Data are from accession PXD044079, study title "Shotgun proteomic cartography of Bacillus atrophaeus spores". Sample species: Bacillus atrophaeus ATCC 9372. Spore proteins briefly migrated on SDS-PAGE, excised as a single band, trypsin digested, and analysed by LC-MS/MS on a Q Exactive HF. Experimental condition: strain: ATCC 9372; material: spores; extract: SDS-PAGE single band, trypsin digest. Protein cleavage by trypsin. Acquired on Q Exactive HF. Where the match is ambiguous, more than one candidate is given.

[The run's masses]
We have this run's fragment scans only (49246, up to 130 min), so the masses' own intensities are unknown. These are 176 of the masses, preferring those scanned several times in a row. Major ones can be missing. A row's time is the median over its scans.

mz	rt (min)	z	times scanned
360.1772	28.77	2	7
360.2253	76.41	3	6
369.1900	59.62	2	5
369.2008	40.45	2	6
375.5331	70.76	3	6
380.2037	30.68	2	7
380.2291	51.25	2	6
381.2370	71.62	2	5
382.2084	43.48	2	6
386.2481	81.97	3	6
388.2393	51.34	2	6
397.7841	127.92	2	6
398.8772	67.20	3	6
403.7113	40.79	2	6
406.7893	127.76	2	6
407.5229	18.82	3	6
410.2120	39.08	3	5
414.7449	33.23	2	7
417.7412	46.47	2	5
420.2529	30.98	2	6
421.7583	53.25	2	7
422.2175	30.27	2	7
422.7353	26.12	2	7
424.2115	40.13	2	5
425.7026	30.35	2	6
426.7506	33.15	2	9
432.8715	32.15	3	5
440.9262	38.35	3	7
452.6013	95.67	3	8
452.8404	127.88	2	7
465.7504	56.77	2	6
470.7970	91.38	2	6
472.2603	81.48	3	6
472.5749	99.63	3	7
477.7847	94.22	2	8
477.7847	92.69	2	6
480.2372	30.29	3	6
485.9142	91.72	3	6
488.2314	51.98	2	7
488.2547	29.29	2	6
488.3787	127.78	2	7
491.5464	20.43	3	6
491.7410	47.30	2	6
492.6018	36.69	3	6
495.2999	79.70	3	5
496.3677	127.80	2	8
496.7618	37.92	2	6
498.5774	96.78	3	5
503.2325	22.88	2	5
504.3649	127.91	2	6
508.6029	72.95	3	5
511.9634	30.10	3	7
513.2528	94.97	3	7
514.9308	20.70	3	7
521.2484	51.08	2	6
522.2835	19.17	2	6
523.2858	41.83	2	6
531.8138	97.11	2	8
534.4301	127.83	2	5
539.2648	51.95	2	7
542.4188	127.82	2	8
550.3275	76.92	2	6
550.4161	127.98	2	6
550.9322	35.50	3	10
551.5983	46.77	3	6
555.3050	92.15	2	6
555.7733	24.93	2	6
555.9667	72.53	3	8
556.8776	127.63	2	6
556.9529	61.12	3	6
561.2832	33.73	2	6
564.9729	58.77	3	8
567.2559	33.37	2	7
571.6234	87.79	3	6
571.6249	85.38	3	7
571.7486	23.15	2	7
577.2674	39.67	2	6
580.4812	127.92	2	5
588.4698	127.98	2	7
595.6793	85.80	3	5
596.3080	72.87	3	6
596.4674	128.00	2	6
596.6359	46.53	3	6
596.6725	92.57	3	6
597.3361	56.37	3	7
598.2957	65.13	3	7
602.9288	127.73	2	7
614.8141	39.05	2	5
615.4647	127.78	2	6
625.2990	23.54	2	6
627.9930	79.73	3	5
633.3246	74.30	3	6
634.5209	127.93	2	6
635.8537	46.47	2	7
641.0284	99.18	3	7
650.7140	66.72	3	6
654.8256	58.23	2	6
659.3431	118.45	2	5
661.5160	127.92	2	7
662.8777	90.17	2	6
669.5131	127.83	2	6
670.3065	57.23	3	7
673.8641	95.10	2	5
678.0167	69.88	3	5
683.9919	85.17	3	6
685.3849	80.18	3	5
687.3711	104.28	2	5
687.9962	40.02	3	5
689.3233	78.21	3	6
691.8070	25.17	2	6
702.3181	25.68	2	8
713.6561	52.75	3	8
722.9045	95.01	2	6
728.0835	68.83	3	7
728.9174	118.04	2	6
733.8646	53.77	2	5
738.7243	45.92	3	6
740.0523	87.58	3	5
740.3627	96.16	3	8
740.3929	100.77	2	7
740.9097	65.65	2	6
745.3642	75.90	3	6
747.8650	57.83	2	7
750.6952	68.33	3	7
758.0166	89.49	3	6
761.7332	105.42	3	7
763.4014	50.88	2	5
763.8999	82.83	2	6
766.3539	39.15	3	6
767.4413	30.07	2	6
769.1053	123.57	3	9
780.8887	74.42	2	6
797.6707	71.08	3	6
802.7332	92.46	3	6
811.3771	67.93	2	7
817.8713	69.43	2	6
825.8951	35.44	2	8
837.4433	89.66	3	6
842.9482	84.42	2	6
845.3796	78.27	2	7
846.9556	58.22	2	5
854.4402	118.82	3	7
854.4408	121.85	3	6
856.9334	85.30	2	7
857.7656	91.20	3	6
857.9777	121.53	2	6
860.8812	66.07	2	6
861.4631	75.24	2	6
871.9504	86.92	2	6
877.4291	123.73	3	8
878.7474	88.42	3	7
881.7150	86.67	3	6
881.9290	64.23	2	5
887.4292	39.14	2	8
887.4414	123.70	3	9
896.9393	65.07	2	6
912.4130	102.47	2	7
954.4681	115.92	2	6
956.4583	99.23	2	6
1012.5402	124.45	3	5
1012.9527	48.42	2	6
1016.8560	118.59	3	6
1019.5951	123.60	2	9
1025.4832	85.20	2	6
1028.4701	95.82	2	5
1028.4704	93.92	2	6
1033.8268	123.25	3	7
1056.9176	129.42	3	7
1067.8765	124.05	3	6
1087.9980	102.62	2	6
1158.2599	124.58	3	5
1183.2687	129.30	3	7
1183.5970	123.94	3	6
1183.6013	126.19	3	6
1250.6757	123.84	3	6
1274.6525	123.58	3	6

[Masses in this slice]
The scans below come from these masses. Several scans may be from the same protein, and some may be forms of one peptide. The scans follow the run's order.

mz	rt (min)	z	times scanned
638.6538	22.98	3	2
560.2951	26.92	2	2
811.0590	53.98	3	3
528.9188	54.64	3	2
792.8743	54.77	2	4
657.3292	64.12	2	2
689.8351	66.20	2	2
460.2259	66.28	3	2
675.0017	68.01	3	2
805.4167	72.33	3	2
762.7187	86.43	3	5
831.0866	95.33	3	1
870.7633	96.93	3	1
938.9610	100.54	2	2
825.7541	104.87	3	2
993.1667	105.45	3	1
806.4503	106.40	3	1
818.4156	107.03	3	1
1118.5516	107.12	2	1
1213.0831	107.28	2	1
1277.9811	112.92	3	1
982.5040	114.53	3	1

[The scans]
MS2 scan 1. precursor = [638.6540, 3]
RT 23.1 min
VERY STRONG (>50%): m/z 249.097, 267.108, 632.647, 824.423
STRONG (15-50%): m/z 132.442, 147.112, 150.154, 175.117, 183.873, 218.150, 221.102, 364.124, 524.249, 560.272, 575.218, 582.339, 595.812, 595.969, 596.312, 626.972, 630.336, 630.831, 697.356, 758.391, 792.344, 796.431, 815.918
Candidate: EHDQTLHEKVDHLNAK
Match probability: 0.90
Ion assignments: {"147.11": "y1", "218.15": "y2", "249.10": "b2-H2O", "267.11": "b2", "364.12": "b3-H2O", "582.34": "y5", "595.81": "y10(2+)", "632.65": "prec-H2O(3+)", "697.36": "y6", "758.39": "y13-NH3(2+)", "796.43": "y7", "815.92": "y14-NH3(2+)", "824.42": "y14(2+)"}

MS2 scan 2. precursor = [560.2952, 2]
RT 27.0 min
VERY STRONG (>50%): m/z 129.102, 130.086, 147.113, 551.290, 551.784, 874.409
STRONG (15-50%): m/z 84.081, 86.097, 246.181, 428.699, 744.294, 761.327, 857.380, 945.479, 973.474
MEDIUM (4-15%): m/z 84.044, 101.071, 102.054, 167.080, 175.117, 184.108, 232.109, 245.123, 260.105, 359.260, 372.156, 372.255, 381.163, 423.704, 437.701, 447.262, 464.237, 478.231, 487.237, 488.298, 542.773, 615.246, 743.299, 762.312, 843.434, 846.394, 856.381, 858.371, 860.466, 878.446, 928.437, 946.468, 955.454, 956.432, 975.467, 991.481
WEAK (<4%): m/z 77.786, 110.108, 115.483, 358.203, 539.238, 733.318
Candidate: QMSREELVK
Match probability: 0.98
Ion assignments: {"84.04": "immonium E-H2O", "84.08": "immonium K-NH3", "86.10": "immonium L/I", "101.07": "a1", "102.05": "immonium E", "129.10": "y1-H2O", "130.09": "y1-NH3", "147.11": "y1", "232.11": "a2", "246.18": "y2", "260.11": "b2", "359.26": "y3", "372.16": "b6-H2O(2+)", "381.16": "b6(2+)", "428.70": "b7-H2O(2+)", "437.70": "b7(2+)", "478.23": "b8-H2O(2+)", "487.24": "b8(2+)", "551.29": "prec-H2O(2+)", "551.78": "prec-NH3(2+)", "615.25": "b5-NH3", "744.29": "b6-NH3", "761.33": "b6", "856.38": "b7-H2O", "857.38": "b7-NH3", "874.41": "b7", "945.48": "a8", "955.45": "b8-H2O", "956.43": "b8-NH3", "973.47": "b8"}

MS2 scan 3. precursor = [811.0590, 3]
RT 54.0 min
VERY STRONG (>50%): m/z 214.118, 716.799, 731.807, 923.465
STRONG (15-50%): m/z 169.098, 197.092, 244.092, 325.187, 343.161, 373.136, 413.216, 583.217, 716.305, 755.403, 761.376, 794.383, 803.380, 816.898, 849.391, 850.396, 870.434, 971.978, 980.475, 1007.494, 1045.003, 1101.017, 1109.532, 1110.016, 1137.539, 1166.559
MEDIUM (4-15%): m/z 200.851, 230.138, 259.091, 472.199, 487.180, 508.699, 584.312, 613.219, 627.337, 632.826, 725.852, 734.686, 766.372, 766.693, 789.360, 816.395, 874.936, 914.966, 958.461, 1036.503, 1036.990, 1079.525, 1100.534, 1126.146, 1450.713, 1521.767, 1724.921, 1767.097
Candidate: VNEENPVQAWKEHDQTLHEK
Match probability: 0.99
Ion assignments: {"197.09": "b2-NH3", "214.12": "b2", "244.09": "NE internal", "259.09": "EE internal", "325.19": "PVQ internal", "343.16": "b3", "373.14": "NEE internal", "413.22": "y3", "472.20": "b4", "487.18": "NEEN internal", "627.34": "y5", "632.83": "y10(2+)", "725.85": "y11(2+)", "755.40": "y6", "761.38": "y12(2+)", "816.40": "y13-H2O(2+)", "816.90": "y13-NH3(2+)", "870.43": "y7", "874.94": "y14(2+)", "914.97": "y15-NH3(2+)", "923.47": "y15(2+)", "971.98": "y16-NH3(2+)", "980.48": "y16(2+)", "1007.49": "y8", "1036.50": "y17-NH3(2+)", "1045.00": "y17(2+)", "1100.53": "y18-H2O(2+)", "1101.02": "y18-NH3(2+)", "1109.53": "y18(2+)", "1166.56": "y19(2+)", "1450.71": "y11", "1521.77": "y12"}

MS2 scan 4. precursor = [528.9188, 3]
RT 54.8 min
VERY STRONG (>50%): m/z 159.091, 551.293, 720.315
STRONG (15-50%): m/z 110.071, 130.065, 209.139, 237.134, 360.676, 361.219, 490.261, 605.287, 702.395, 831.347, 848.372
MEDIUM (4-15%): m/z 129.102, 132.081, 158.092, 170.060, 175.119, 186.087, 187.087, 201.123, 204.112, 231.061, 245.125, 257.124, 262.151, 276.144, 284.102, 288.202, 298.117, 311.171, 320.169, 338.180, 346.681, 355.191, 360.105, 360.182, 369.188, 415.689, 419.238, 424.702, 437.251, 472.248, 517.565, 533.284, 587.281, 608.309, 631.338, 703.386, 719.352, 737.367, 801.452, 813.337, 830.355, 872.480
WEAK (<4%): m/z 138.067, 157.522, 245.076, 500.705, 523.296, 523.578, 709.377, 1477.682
Candidate: HVTVNWQDDEVSR
Match probability: 0.99
Ion assignments: {"110.07": "immonium H", "158.09": "y1-NH3", "159.09": "immonium W", "175.12": "y1", "201.12": "VT internal", "209.14": "a2", "231.06": "DD internal", "237.13": "b2", "245.08": "DE internal", "245.13": "y2-NH3", "262.15": "y2", "320.17": "b3-H2O", "338.18": "b3", "360.11": "DDE internal", "360.18": "b6-H2O(2+)", "360.68": "b6-NH3(2+)", "361.22": "y3", "369.19": "b6(2+)", "415.69": "y7-H2O(2+)", "419.24": "b4-H2O", "424.70": "b7-NH3(2+)", "437.25": "b4", "472.25": "y4-H2O", "490.26": "y4", "523.30": "a5", "533.28": "b5-H2O", "551.29": "b5", "587.28": "y5-H2O", "605.29": "y5", "709.38": "a6", "720.32": "y6", "737.37": "b6", "830.36": "y7-H2O", "831.35": "y7-NH3", "848.37": "y7"}

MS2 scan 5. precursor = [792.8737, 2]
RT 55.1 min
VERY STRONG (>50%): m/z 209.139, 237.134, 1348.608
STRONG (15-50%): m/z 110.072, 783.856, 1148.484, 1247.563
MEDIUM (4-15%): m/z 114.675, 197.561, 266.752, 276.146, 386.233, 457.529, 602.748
Candidate: HVTVNWQDDEVSR
Match probability: 0.90
Ion assignments: {"110.07": "immonium H", "209.14": "a2", "237.13": "b2", "783.86": "prec-H2O(2+)", "1148.48": "y9", "1247.56": "y10", "1348.61": "y11"}

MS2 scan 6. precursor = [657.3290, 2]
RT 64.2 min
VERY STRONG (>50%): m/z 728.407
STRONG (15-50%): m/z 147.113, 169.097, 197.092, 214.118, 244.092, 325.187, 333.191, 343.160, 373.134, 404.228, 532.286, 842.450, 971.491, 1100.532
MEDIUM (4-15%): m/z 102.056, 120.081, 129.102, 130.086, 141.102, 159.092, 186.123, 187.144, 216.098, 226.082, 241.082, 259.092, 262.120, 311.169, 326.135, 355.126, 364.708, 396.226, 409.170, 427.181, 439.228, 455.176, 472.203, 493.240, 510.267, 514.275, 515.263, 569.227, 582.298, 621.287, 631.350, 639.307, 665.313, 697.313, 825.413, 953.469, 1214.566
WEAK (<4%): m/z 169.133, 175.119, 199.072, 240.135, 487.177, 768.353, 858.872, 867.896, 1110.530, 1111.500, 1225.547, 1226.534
Compared with scan 3, the neutral mass is about 1117.51 Da lighter. Shared peaks include scan 3's b2, b3 and b4. Moved by the same mass, divided by the ion's charge: that scan's y15(2+) to 364.71 (y6(2+) here).
Candidate: VNEENPVQAWK
Match probability: 0.99
Ion assignments: {"102.06": "immonium E", "129.10": "y1-H2O", "130.09": "y1-NH3", "147.11": "y1", "159.09": "immonium W", "186.12": "a2", "197.09": "b2-NH3", "214.12": "b2", "216.10": "NE-CO internal", "226.08": "NE-H2O internal", "241.08": "EE-H2O internal", "244.09": "NE internal", "259.09": "EE internal", "311.17": "NPV internal", "325.19": "PVQ internal", "326.14": "b3-NH3", "333.19": "y2", "343.16": "b3", "355.13": "NEE-H2O internal", "364.71": "y6(2+)", "373.13": "NEE internal", "396.23": "PVQA internal", "404.23": "y3", "439.23": "NPVQ internal", "455.18": "b4-NH3", "472.20": "b4", "487.18": "NEEN internal", "514.28": "y4-H2O", "515.26": "y4-NH3", "532.29": "y4", "582.30": "PVQAW internal", "631.35": "y5", "728.41": "y6", "842.45": "y7", "971.49": "y8", "1100.53": "y9", "1214.57": "y10"}

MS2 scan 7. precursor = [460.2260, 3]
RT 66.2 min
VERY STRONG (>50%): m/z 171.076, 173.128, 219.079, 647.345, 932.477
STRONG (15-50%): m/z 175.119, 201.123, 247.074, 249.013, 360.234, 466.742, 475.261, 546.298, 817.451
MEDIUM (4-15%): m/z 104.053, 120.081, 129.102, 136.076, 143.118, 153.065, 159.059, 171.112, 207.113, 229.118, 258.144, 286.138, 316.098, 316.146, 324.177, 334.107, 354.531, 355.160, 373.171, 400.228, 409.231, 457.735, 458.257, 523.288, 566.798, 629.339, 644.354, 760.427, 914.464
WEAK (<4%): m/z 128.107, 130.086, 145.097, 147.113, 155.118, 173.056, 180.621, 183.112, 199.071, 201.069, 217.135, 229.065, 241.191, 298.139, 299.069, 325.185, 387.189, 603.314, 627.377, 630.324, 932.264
Candidate: DMSIDGITADGKR
Match probability: 0.99
Ion assignments: {"104.05": "immonium M", "143.12": "GI-CO internal", "171.11": "GI internal", "173.06": "DG internal", "173.13": "SI-CO internal", "175.12": "y1", "180.62": "y3(2+)", "183.11": "SI-H2O internal", "201.12": "SI internal", "219.08": "a2", "229.07": "b2-H2O", "229.12": "ID internal", "247.07": "b2", "286.14": "IDG internal", "316.10": "b3-H2O", "324.18": "y6(2+)", "334.11": "b3", "360.23": "y3", "373.17": "SIDG internal", "387.19": "DGIT internal", "400.23": "y8-H2O(2+)", "409.23": "y8(2+)", "457.74": "y9-H2O(2+)", "466.74": "y9(2+)", "475.26": "y4", "523.29": "y10(2+)", "546.30": "y5", "566.80": "y11(2+)", "629.34": "y6-H2O", "630.32": "y6-NH3", "647.35": "y6", "760.43": "y7", "817.45": "y8", "914.46": "y9-H2O", "932.48": "y9"}

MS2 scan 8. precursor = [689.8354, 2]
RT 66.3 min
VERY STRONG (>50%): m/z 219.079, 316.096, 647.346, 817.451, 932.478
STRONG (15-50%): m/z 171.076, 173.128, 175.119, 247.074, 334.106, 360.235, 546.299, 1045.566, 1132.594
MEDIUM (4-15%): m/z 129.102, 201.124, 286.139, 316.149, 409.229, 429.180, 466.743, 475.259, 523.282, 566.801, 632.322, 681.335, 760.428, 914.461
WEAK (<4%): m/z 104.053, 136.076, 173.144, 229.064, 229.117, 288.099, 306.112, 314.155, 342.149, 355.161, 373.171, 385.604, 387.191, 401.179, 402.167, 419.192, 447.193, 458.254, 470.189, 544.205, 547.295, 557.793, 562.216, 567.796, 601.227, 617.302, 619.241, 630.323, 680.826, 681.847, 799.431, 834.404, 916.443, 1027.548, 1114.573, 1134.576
The same neutral mass as scan 7, in a different charge state and at about the same time. Shared peaks include that scan's y6, y7, y8, y8(2+), y9, y9(2+), y10(2+) and y11(2+).
Candidate: DMSIDGITADGKR
Match probability: 0.99
Ion assignments: {"104.05": "immonium M", "173.13": "SI-CO internal", "175.12": "y1", "201.12": "SI internal", "219.08": "a2", "229.06": "b2-H2O", "229.12": "ID internal", "247.07": "b2", "286.14": "IDG internal", "306.11": "a3", "316.10": "b3-H2O", "316.15": "SID internal", "334.11": "b3", "360.24": "y3", "373.17": "SIDG internal", "409.23": "y8(2+)", "419.19": "a4", "429.18": "b4-H2O", "447.19": "b4", "466.74": "y9(2+)", "475.26": "y4", "523.28": "y10(2+)", "544.21": "b5-H2O", "546.30": "y5", "557.79": "y11-H2O(2+)", "562.22": "b5", "566.80": "y11(2+)", "601.23": "b6-H2O", "619.24": "b6", "630.32": "y6-NH3", "632.32": "y12(2+)", "647.35": "y6", "680.83": "prec-H2O(2+)", "760.43": "y7", "817.45": "y8", "914.46": "y9-H2O", "932.48": "y9", "1027.55": "y10-H2O", "1045.57": "y10", "1114.57": "y11-H2O", "1132.59": "y11"}

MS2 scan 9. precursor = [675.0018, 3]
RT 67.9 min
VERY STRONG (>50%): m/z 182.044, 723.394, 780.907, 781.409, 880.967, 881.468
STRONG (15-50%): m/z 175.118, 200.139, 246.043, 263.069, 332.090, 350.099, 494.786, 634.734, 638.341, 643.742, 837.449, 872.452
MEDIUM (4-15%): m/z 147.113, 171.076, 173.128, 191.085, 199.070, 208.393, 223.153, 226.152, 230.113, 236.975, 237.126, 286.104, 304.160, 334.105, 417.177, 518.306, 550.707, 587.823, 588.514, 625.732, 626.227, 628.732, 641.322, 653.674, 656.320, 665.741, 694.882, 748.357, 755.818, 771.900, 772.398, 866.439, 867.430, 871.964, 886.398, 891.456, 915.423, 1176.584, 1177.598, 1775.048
Candidate: DM[Oxidation]SIDGITADGKREPVFR
Match probability: 0.99
Ion assignments: {"175.12": "y1", "199.07": "b2-CH4SO", "263.07": "b2", "286.10": "b3-CH4SO", "332.09": "b3-H2O", "350.10": "b3", "494.79": "y8(2+)", "518.31": "y4", "587.82": "y10(2+)", "638.34": "y11(2+)", "694.88": "y12(2+)", "723.39": "y13(2+)", "771.90": "y14-H2O(2+)", "772.40": "y14-NH3(2+)", "780.91": "y14(2+)", "781.41": "y14(2+) 13C", "837.45": "y15(2+)", "871.96": "y16-H2O(2+)", "872.45": "y16-NH3(2+)", "880.97": "y16(2+)", "881.47": "y16(2+) 13C"}

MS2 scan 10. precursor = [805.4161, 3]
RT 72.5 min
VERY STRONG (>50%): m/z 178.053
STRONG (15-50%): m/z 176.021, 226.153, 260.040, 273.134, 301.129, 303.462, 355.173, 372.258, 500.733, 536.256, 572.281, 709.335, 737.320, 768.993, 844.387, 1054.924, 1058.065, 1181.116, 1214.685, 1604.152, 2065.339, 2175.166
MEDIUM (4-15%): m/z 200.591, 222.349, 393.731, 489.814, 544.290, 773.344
Candidate: HYSALHYQAEGTDLTIELPKK
Match probability: 0.90
Ion assignments: {"273.13": "a2", "301.13": "b2", "355.17": "b6(2+)", "372.26": "y3", "500.73": "b8(2+)", "536.26": "b9(2+)", "572.28": "b5", "709.34": "b6", "737.32": "b13(2+)", "844.39": "b15(2+)", "1214.69": "y11"}

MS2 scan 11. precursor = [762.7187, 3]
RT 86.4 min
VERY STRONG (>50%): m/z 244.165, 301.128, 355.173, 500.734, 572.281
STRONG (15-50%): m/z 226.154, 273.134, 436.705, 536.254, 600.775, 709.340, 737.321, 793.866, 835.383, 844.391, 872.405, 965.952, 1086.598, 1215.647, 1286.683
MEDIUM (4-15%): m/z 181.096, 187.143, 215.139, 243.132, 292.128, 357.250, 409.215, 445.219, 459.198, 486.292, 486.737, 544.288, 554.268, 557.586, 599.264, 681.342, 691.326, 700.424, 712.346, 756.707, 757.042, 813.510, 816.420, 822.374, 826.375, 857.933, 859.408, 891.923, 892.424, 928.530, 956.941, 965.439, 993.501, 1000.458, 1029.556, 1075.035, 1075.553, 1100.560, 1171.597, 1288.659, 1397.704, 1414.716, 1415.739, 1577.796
Relative to scan 10, the neutral mass is about 128.09 Da lighter. Shared peaks include that scan's b2, b5, b6, b6(2+), b8(2+), b9(2+), b13(2+) and b15(2+). Moved by the same mass: that scan's y3 to 244.17 (y2 here), y11 to 1086.60 (y10 here).
Candidate: HYSALHYQAEGTDLTIELPK
Match probability: 0.99
Ion assignments: {"187.14": "LT-CO internal", "215.14": "LT internal", "226.15": "y2-H2O", "243.13": "IE internal", "244.17": "y2", "273.13": "a2", "292.13": "YQ internal", "301.13": "b2", "355.17": "b6(2+)", "357.25": "y3", "409.22": "SALH internal", "436.71": "b7(2+)", "459.20": "b4", "486.29": "y4", "500.73": "b8(2+)", "536.25": "b9(2+)", "544.29": "a5", "554.27": "b5-H2O", "572.28": "b5", "600.78": "b10(2+)", "681.34": "a6", "691.33": "b6-H2O", "700.42": "y6", "709.34": "b6", "737.32": "b13(2+)", "756.71": "prec-H2O(3+)", "757.04": "prec-NH3(3+)", "793.87": "b14(2+)", "813.51": "y7", "835.38": "b15-H2O(2+)", "844.39": "b15(2+)", "857.93": "y15(2+)", "872.41": "b7", "891.92": "b16-H2O(2+)", "892.42": "b16-NH3(2+)", "928.53": "y8", "956.94": "b17-NH3(2+)", "965.44": "b17(2+)", "993.50": "y18(2+)", "1000.46": "b8", "1075.04": "y19(2+)", "1086.60": "y10", "1215.65": "y11", "1286.68": "y12", "1397.70": "y13-NH3", "1577.80": "y14"}

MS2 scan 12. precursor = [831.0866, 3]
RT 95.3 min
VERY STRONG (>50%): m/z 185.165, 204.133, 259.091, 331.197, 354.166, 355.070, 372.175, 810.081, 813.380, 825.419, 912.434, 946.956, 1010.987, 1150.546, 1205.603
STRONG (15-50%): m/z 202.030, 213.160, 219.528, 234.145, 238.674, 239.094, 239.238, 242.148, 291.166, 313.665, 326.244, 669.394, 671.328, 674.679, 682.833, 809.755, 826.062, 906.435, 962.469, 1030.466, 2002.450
Candidate: EELVKEGLNESITHVDFM[Oxidation]IGSK
Match probability: 0.90
Ion assignments: {"234.15": "y2", "259.09": "b2", "291.17": "y3", "354.17": "b3-H2O", "372.18": "b3", "813.38": "y7", "825.42": "prec-NH3(3+)", "912.43": "y8", "946.96": "y17(2+)", "962.47": "b17-NH3(2+)", "1010.99": "y18(2+)", "1150.55": "y10"}

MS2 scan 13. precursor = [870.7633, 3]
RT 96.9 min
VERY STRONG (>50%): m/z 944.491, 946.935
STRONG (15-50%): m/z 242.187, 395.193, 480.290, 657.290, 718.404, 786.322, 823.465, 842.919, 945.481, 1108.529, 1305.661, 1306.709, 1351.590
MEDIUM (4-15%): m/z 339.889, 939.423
Candidate: LKYELAPPEAFDEYPEWEAKGK
Match probability: 0.60
Alternatives: anything else - 0.40
Ion assignments: {"242.19": "b2", "718.40": "b6", "944.49": "y8", "946.94": "b16(2+)", "1351.59": "y11"}

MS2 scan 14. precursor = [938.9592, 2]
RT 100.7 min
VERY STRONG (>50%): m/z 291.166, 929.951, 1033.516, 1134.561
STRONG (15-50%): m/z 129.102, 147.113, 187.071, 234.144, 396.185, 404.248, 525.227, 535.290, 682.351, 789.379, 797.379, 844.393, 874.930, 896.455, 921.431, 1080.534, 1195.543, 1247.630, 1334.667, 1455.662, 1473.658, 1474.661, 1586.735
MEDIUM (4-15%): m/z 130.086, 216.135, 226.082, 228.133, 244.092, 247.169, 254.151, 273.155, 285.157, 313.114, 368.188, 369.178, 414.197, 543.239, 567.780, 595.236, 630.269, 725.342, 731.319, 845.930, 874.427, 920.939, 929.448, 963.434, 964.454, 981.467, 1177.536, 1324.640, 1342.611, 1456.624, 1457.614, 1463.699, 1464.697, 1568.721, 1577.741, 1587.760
Candidate: EGLNESITHVDFMIGSK
Match probability: 0.99
Ion assignments: {"129.10": "y1-H2O", "130.09": "y1-NH3", "147.11": "y1", "187.07": "b2", "216.14": "y2-H2O", "226.08": "NE-H2O internal", "228.13": "LN internal", "234.14": "y2", "244.09": "NE internal", "273.16": "y3-H2O", "285.16": "GLN internal", "291.17": "y3", "396.19": "b4-H2O", "404.25": "y4", "414.20": "b4", "525.23": "b5-H2O", "535.29": "y5", "543.24": "b5", "567.78": "y10(2+)", "630.27": "b6", "682.35": "y6", "725.34": "b7-H2O", "789.38": "y14(2+)", "797.38": "y7", "844.39": "b8", "845.93": "y15(2+)", "874.43": "y16(2+)", "874.93": "y16(2+) 13C", "896.46": "y8", "929.95": "prec-H2O(2+)", "963.43": "b9-H2O", "964.45": "b9-NH3", "981.47": "b9", "1033.52": "y9", "1080.53": "b10", "1134.56": "y10", "1177.54": "b11-H2O", "1195.54": "b11", "1247.63": "y11", "1324.64": "b12-H2O", "1334.67": "y12", "1342.61": "b12", "1455.66": "b13-H2O", "1456.62": "b13-NH3", "1463.70": "y13", "1464.70": "y13 13C", "1473.66": "b13", "1474.66": "b13 13C", "1568.72": "b14-H2O", "1577.74": "y14", "1586.74": "b14"}

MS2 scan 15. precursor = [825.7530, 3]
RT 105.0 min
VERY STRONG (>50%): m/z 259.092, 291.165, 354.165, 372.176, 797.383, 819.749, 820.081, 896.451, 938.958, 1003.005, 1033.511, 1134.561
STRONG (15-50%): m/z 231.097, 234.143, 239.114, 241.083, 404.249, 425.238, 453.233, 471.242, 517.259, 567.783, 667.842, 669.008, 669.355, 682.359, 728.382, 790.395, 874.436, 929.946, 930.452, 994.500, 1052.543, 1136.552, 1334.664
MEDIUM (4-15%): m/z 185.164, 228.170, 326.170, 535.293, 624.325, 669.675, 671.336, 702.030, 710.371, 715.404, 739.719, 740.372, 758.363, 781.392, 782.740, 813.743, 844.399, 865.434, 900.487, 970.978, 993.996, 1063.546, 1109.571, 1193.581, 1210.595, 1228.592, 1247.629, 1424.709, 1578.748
Compared with scan 12, the neutral mass is about 16.00 Da lighter. Shared peaks include scan 12's b2, b3, y2 and y3. Shifted by that mass, divided by the ion's charge: scan 12's y7 to 797.38, y8 to 896.45, y10 to 1134.56, y17(2+) to 938.96, y18(2+) to 1003.01.
Candidate: EELVKEGLNESITHVDFMIGSK
Match probability: 0.99
Ion assignments: {"228.17": "VK internal", "231.10": "a2", "234.14": "y2", "239.11": "TH internal", "241.08": "b2-H2O", "259.09": "b2", "291.17": "y3", "354.17": "b3-H2O", "372.18": "b3", "404.25": "y4", "453.23": "b4-H2O", "471.24": "b4", "517.26": "y9(2+)", "535.29": "y5", "567.78": "y10(2+)", "624.33": "y11(2+)", "667.84": "y12(2+)", "682.36": "y6", "702.03": "y19(3+)", "710.37": "b6-H2O", "728.38": "b6", "739.72": "y20(3+)", "781.39": "b14-H2O(2+)", "782.74": "y21(3+)", "790.40": "b14(2+)", "797.38": "y7", "819.75": "prec-H2O(3+)", "820.08": "prec-NH3(3+)", "865.43": "y16-H2O(2+)", "874.44": "y16(2+)", "896.45": "y8", "929.95": "y17-H2O(2+)", "930.45": "y17-NH3(2+)", "938.96": "y17(2+)", "970.98": "b17(2+)", "994.00": "y18-H2O(2+)", "994.50": "y18-NH3(2+)", "1003.01": "y18(2+)", "1033.51": "y9", "1052.54": "y19(2+)", "1134.56": "y10", "1210.60": "b11-H2O", "1228.59": "b11", "1247.63": "y11", "1334.66": "y12", "1424.71": "b13-H2O"}

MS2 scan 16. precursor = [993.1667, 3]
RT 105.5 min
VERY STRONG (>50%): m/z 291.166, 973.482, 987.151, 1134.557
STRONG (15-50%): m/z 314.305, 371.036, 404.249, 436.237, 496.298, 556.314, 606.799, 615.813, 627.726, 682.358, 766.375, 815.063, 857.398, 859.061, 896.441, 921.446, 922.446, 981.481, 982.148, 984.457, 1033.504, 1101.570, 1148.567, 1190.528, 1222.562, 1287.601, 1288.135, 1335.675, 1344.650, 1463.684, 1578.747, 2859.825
Against scan 15, this peptide measures about 502.24 Da heavier. Shared peaks include scan 15's y3, y4, y6, y8, y9 and y10. Shifted by that mass: scan 15's b4 to 973.48 (b8 here).
Candidate: QMSREELVKEGLNESITHVDFMIGSK
Match probability: 0.90
Ion assignments: {"291.17": "y3", "404.25": "y4", "606.80": "b10-H2O(2+)", "615.81": "b10(2+)", "682.36": "y6", "857.40": "b7-NH3", "896.44": "y8", "973.48": "b8", "987.15": "prec-H2O(3+)", "1033.50": "y9", "1101.57": "b9", "1134.56": "y10", "1148.57": "b20(2+)", "1287.60": "b22(2+)"}

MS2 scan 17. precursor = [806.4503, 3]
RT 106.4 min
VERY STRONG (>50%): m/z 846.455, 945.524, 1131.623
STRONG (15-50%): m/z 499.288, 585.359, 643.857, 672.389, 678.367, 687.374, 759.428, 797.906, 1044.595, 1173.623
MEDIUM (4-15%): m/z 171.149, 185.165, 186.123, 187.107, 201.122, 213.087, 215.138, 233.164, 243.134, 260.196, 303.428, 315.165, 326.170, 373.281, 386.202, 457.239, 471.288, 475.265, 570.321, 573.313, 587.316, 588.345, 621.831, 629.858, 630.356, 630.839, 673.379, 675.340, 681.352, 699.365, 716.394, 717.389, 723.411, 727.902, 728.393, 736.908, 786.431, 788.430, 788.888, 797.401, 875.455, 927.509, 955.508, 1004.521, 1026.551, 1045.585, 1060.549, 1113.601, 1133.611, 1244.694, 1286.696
Candidate: GKEALAEKGAAFISVVSSSPDLLK
Match probability: 0.99
Ion assignments: {"186.12": "b2", "187.11": "SV internal", "201.12": "IS internal", "213.09": "PD internal", "260.20": "y2", "315.17": "b3", "326.17": "PDL internal", "373.28": "y3", "386.20": "b4", "471.29": "a5", "499.29": "b5", "570.32": "b6", "585.36": "y5", "587.32": "b12(2+)", "643.86": "b13(2+)", "672.39": "y6", "678.37": "b14-H2O(2+)", "681.35": "b7-H2O", "687.37": "b14(2+)", "699.37": "b7", "727.90": "b15-H2O(2+)", "728.39": "b15-NH3(2+)", "736.91": "b15(2+)", "759.43": "y7", "846.46": "y8", "927.51": "y9-H2O", "945.52": "y9", "955.51": "b10", "1026.55": "b11", "1044.60": "y10", "1113.60": "y11-H2O", "1131.62": "y11", "1173.62": "b12", "1244.69": "y12", "1286.70": "b13"}

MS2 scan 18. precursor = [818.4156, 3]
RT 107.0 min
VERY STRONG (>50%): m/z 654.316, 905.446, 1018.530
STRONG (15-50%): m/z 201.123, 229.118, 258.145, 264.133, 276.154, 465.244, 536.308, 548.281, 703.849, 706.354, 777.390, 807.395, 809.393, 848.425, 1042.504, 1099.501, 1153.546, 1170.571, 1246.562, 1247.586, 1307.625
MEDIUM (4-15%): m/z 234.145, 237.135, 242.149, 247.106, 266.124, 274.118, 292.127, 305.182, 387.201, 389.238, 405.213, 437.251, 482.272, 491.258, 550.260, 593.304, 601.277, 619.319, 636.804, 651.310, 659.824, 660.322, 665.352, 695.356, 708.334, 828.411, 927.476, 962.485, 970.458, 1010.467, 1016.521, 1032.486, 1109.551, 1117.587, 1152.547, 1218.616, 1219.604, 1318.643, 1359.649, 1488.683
Candidate: QYIQSDKVSWTVIGAASAGWASK
Match probability: 0.90
Ion assignments: {"201.12": "TV internal", "234.15": "y2", "242.15": "IQ internal", "264.13": "a2", "274.12": "b2-H2O", "292.13": "b2", "305.18": "y3", "387.20": "b3-H2O", "405.21": "b3", "491.26": "y4", "548.28": "y5", "619.32": "y6", "659.82": "b11-H2O(2+)", "660.32": "b11-NH3(2+)", "706.35": "y7", "777.39": "y8", "848.43": "y9", "905.45": "y10", "962.49": "b8", "1016.52": "y20-NH3(2+)", "1018.53": "y11", "1032.49": "b9-NH3", "1117.59": "y12", "1318.64": "b11-H2O"}

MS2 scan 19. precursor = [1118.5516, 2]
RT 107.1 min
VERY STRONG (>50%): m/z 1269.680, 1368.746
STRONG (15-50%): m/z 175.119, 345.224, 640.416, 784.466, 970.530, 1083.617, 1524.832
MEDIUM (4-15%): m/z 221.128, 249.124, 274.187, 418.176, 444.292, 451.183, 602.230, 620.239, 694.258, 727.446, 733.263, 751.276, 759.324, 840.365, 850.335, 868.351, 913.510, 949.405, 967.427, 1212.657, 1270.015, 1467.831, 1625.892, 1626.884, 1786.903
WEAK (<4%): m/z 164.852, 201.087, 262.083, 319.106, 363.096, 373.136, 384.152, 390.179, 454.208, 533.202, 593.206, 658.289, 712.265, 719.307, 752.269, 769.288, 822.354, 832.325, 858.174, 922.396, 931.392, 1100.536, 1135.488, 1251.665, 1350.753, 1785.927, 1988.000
Candidate: TFSDC[Carbamidomethyl]TGVVGELGEGSPVVAVR
Match probability: 0.99
Ion assignments: {"175.12": "y1", "221.13": "a2", "249.12": "b2", "274.19": "y2", "319.11": "C[Carbamidomethyl]TG internal", "345.22": "y3", "363.10": "SDC[Carbamidomethyl] internal", "418.18": "C[Carbamidomethyl]TGV internal", "444.29": "y4", "451.18": "b4", "593.21": "b5-H2O", "640.42": "y6", "694.26": "b6-H2O", "712.27": "b6", "727.45": "y7", "751.28": "b7-H2O", "769.29": "b7", "784.47": "y8", "850.34": "b8-H2O", "868.35": "b8", "913.51": "y9", "949.41": "b9-H2O", "967.43": "b9", "970.53": "y10", "1083.62": "y11", "1135.49": "b11-H2O", "1212.66": "y12", "1251.67": "y13-H2O", "1269.68": "y13", "1350.75": "y14-H2O", "1368.75": "y14", "1467.83": "y15", "1524.83": "y16", "1625.89": "y17", "1626.88": "y17 13C", "1785.93": "y18", "1988.00": "y20"}

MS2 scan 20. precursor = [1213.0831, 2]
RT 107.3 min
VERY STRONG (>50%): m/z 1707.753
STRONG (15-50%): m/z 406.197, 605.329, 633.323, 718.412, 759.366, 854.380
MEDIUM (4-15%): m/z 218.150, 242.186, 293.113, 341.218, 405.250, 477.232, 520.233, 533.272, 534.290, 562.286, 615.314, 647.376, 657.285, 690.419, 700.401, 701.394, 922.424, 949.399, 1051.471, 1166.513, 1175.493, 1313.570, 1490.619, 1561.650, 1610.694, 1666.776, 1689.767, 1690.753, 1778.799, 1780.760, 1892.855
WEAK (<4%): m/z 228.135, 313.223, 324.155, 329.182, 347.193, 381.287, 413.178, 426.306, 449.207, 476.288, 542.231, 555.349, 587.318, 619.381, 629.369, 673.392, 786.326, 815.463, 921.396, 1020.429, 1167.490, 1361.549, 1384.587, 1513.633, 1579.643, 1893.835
Candidate: LKYELAPPEAFDEYPEWEAK
Match probability: 0.99
Ion assignments: {"218.15": "y2", "242.19": "b2", "293.11": "YE internal", "324.16": "PPE internal", "329.18": "y3-H2O", "347.19": "y3", "405.25": "b3", "406.20": "YEL internal", "477.23": "YELA internal", "533.27": "y4", "534.29": "b4", "619.38": "a5", "629.37": "b5-H2O", "647.38": "b5", "657.29": "y10(2+)", "690.42": "a6", "700.40": "b6-H2O", "701.39": "b6-NH3", "718.41": "b6", "759.37": "y6", "815.46": "b7", "854.38": "y14(2+)", "922.42": "y7", "1051.47": "y8", "1166.51": "y9", "1313.57": "y10", "1384.59": "y11", "1513.63": "y12", "1610.69": "y13", "1666.78": "b14", "1707.75": "y14", "1778.80": "y15"}

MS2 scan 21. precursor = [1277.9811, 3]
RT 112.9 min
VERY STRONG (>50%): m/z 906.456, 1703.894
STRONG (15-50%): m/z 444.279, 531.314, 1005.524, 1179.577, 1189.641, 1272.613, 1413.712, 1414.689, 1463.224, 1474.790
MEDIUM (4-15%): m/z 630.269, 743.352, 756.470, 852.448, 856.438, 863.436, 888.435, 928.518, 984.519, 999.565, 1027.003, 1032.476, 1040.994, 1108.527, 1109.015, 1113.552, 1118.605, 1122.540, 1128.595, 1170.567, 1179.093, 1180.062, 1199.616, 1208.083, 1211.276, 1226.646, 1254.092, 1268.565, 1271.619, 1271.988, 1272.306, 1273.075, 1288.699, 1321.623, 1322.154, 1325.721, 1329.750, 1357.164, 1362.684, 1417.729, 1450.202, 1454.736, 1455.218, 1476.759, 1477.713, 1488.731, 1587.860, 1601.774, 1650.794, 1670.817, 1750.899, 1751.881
Candidate: AEKGEDILKELVETDEGSHYLGEVALVPYDSPISK with an M+1 precursor
Match probability: 0.99
Ion assignments: {"444.28": "y4", "531.31": "y5", "630.27": "b6", "743.35": "b7", "856.44": "b8", "888.44": "y8-H2O", "906.46": "y8", "984.52": "b9", "1005.52": "y9", "1032.48": "b19-NH3(2+)", "1040.99": "b19(2+)", "1113.55": "b20-H2O(2+)", "1118.61": "y10", "1122.54": "b20(2+)", "1170.57": "b21-NH3(2+)", "1179.09": "b21(2+)", "1180.06": "y22-H2O(2+)", "1189.64": "y11", "1226.65": "b11", "1271.62": "prec-H2O(3+)", "1271.99": "prec-NH3(3+)", "1288.70": "y12", "1321.62": "b24(2+)", "1325.72": "b12", "1357.16": "b25(2+)", "1413.71": "b26(2+)", "1454.74": "b27-NH3(2+)", "1463.22": "b27(2+)", "1474.79": "y14", "1587.86": "y15", "1650.79": "b30(2+)", "1670.82": "b15", "1750.90": "y16", "1751.88": "y32(2+)"}

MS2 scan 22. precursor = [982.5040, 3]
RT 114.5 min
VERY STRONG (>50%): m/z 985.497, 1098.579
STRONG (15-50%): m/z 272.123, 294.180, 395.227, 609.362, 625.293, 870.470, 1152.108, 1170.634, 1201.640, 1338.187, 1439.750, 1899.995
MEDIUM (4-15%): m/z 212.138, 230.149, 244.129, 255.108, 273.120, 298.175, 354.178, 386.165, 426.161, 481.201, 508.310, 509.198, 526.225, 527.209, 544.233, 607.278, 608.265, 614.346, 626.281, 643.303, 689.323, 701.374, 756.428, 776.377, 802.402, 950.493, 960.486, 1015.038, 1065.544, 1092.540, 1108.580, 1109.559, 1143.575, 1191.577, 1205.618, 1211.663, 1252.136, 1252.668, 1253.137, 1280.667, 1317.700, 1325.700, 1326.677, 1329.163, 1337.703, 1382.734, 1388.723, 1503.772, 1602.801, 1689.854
Candidate: DGVNGTVSSTKPLSYGGNIIDNFTLTFK
Match probability: 0.99
Ion assignments: {"212.14": "TK-H2O internal", "230.15": "TK internal", "244.13": "a3", "255.11": "NGT-H2O internal", "272.12": "b3", "273.12": "NGT internal", "294.18": "y2", "298.18": "PLS internal", "386.17": "b4", "395.23": "y3", "426.16": "b5-NH3", "508.31": "y4", "526.23": "b6-H2O", "527.21": "b6-NH3", "544.23": "b6", "609.36": "y5", "625.29": "b7-H2O", "626.28": "b7-NH3", "643.30": "b7", "756.43": "y6", "870.47": "y7", "950.49": "y17(2+)", "985.50": "y8", "1098.58": "y9", "1108.58": "y20(2+)", "1143.58": "b12", "1152.11": "y21(2+)", "1201.64": "y22(2+)", "1211.66": "y10", "1252.14": "y23(2+)", "1280.67": "y24(2+)", "1325.70": "y11", "1326.68": "b26(2+)", "1329.16": "y25-NH3(2+)", "1337.70": "y25(2+)", "1382.73": "y12", "1439.75": "y13", "1602.80": "y14", "1689.85": "y15", "1900.00": "y17"}
Apparently also in the isolation window: SFAGVDAFPIALATNDVEK, charge 2, m/z 983.00; its peaks: y7 776.38, y11 1170.63, y12 1317.70, y14 1503.77

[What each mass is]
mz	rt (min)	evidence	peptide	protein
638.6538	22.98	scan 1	EHDQTLHEKVDHLNAK	Aminopeptidase (A0ABM5LW09)
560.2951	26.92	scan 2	QMSREELVK	Aminopeptidase (A0ABM5LW09)
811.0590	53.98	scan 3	VNEENPVQAWKEHDQTLHEK	Aminopeptidase (A0ABM5LW09)
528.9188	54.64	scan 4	HVTVNWQDDEVSR	Aminopeptidase (A0ABM5LW09)
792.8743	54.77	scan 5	HVTVNWQDDEVSR	Aminopeptidase (A0ABM5LW09)
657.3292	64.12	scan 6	VNEENPVQAWK	Aminopeptidase (A0ABM5LW09)
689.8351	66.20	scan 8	DMSIDGITADGKR	Aminopeptidase (A0ABM5LW09)
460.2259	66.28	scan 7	DMSIDGITADGKR	Aminopeptidase (A0ABM5LW09)
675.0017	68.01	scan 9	DM[Oxidation]SIDGITADGKREPVFR	Aminopeptidase (A0ABM5LW09)
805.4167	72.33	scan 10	HYSALHYQAEGTDLTIELPKK	Aminopeptidase (A0ABM5LW09)
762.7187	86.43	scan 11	HYSALHYQAEGTDLTIELPK	Aminopeptidase (A0ABM5LW09)
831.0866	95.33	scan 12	EELVKEGLNESITHVDFM[Oxidation]IGSK	Aminopeptidase (A0ABM5LW09)
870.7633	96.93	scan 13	LKYELAPPEAFDEYPEWEAKGK (uncertain)	Aminopeptidase (A0ABM5LW09), if the peptide is right
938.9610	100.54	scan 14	EGLNESITHVDFMIGSK	Aminopeptidase (A0ABM5LW09)
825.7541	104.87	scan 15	EELVKEGLNESITHVDFMIGSK	Aminopeptidase (A0ABM5LW09)
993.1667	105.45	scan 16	QMSREELVKEGLNESITHVDFMIGSK	Aminopeptidase (A0ABM5LW09)
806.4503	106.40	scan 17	GKEALAEKGAAFISVVSSSPDLLK	Aminopeptidase (A0ABM5LW09)
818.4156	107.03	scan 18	QYIQSDKVSWTVIGAASAGWASK	Aminopeptidase (A0ABM5LW09)
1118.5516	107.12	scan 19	TFSDC[Carbamidomethyl]TGVVGELGEGSPVVAVR	Amidohydrolase amhX (A0ABM5M4H0)
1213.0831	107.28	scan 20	LKYELAPPEAFDEYPEWEAK	Aminopeptidase (A0ABM5LW09)
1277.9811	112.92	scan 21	AEKGEDILKELVETDEGSHYLGEVALVPYDSPISK with an M+1 precursor	Aminopeptidase (A0ABM5LW09)
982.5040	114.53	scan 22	DGVNGTVSSTKPLSYGGNIIDNFTLTFK	Aminopeptidase (A0ABM5LW09)

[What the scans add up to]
- Scans 1, 2, 3, 4, 5, 6, 7, 8, 9, 10, 11, 12, 14, 15, 16, 17, 18, 20, 21 and 22: 17 peptides of Aminopeptidase (BATR1942_04990, A0ABM5LW09). These scans cover residues 54-110, 133-155, 179-226, 258-285, 294-328 and 361-404 of its 410 residues. Scan 13 may belong here too.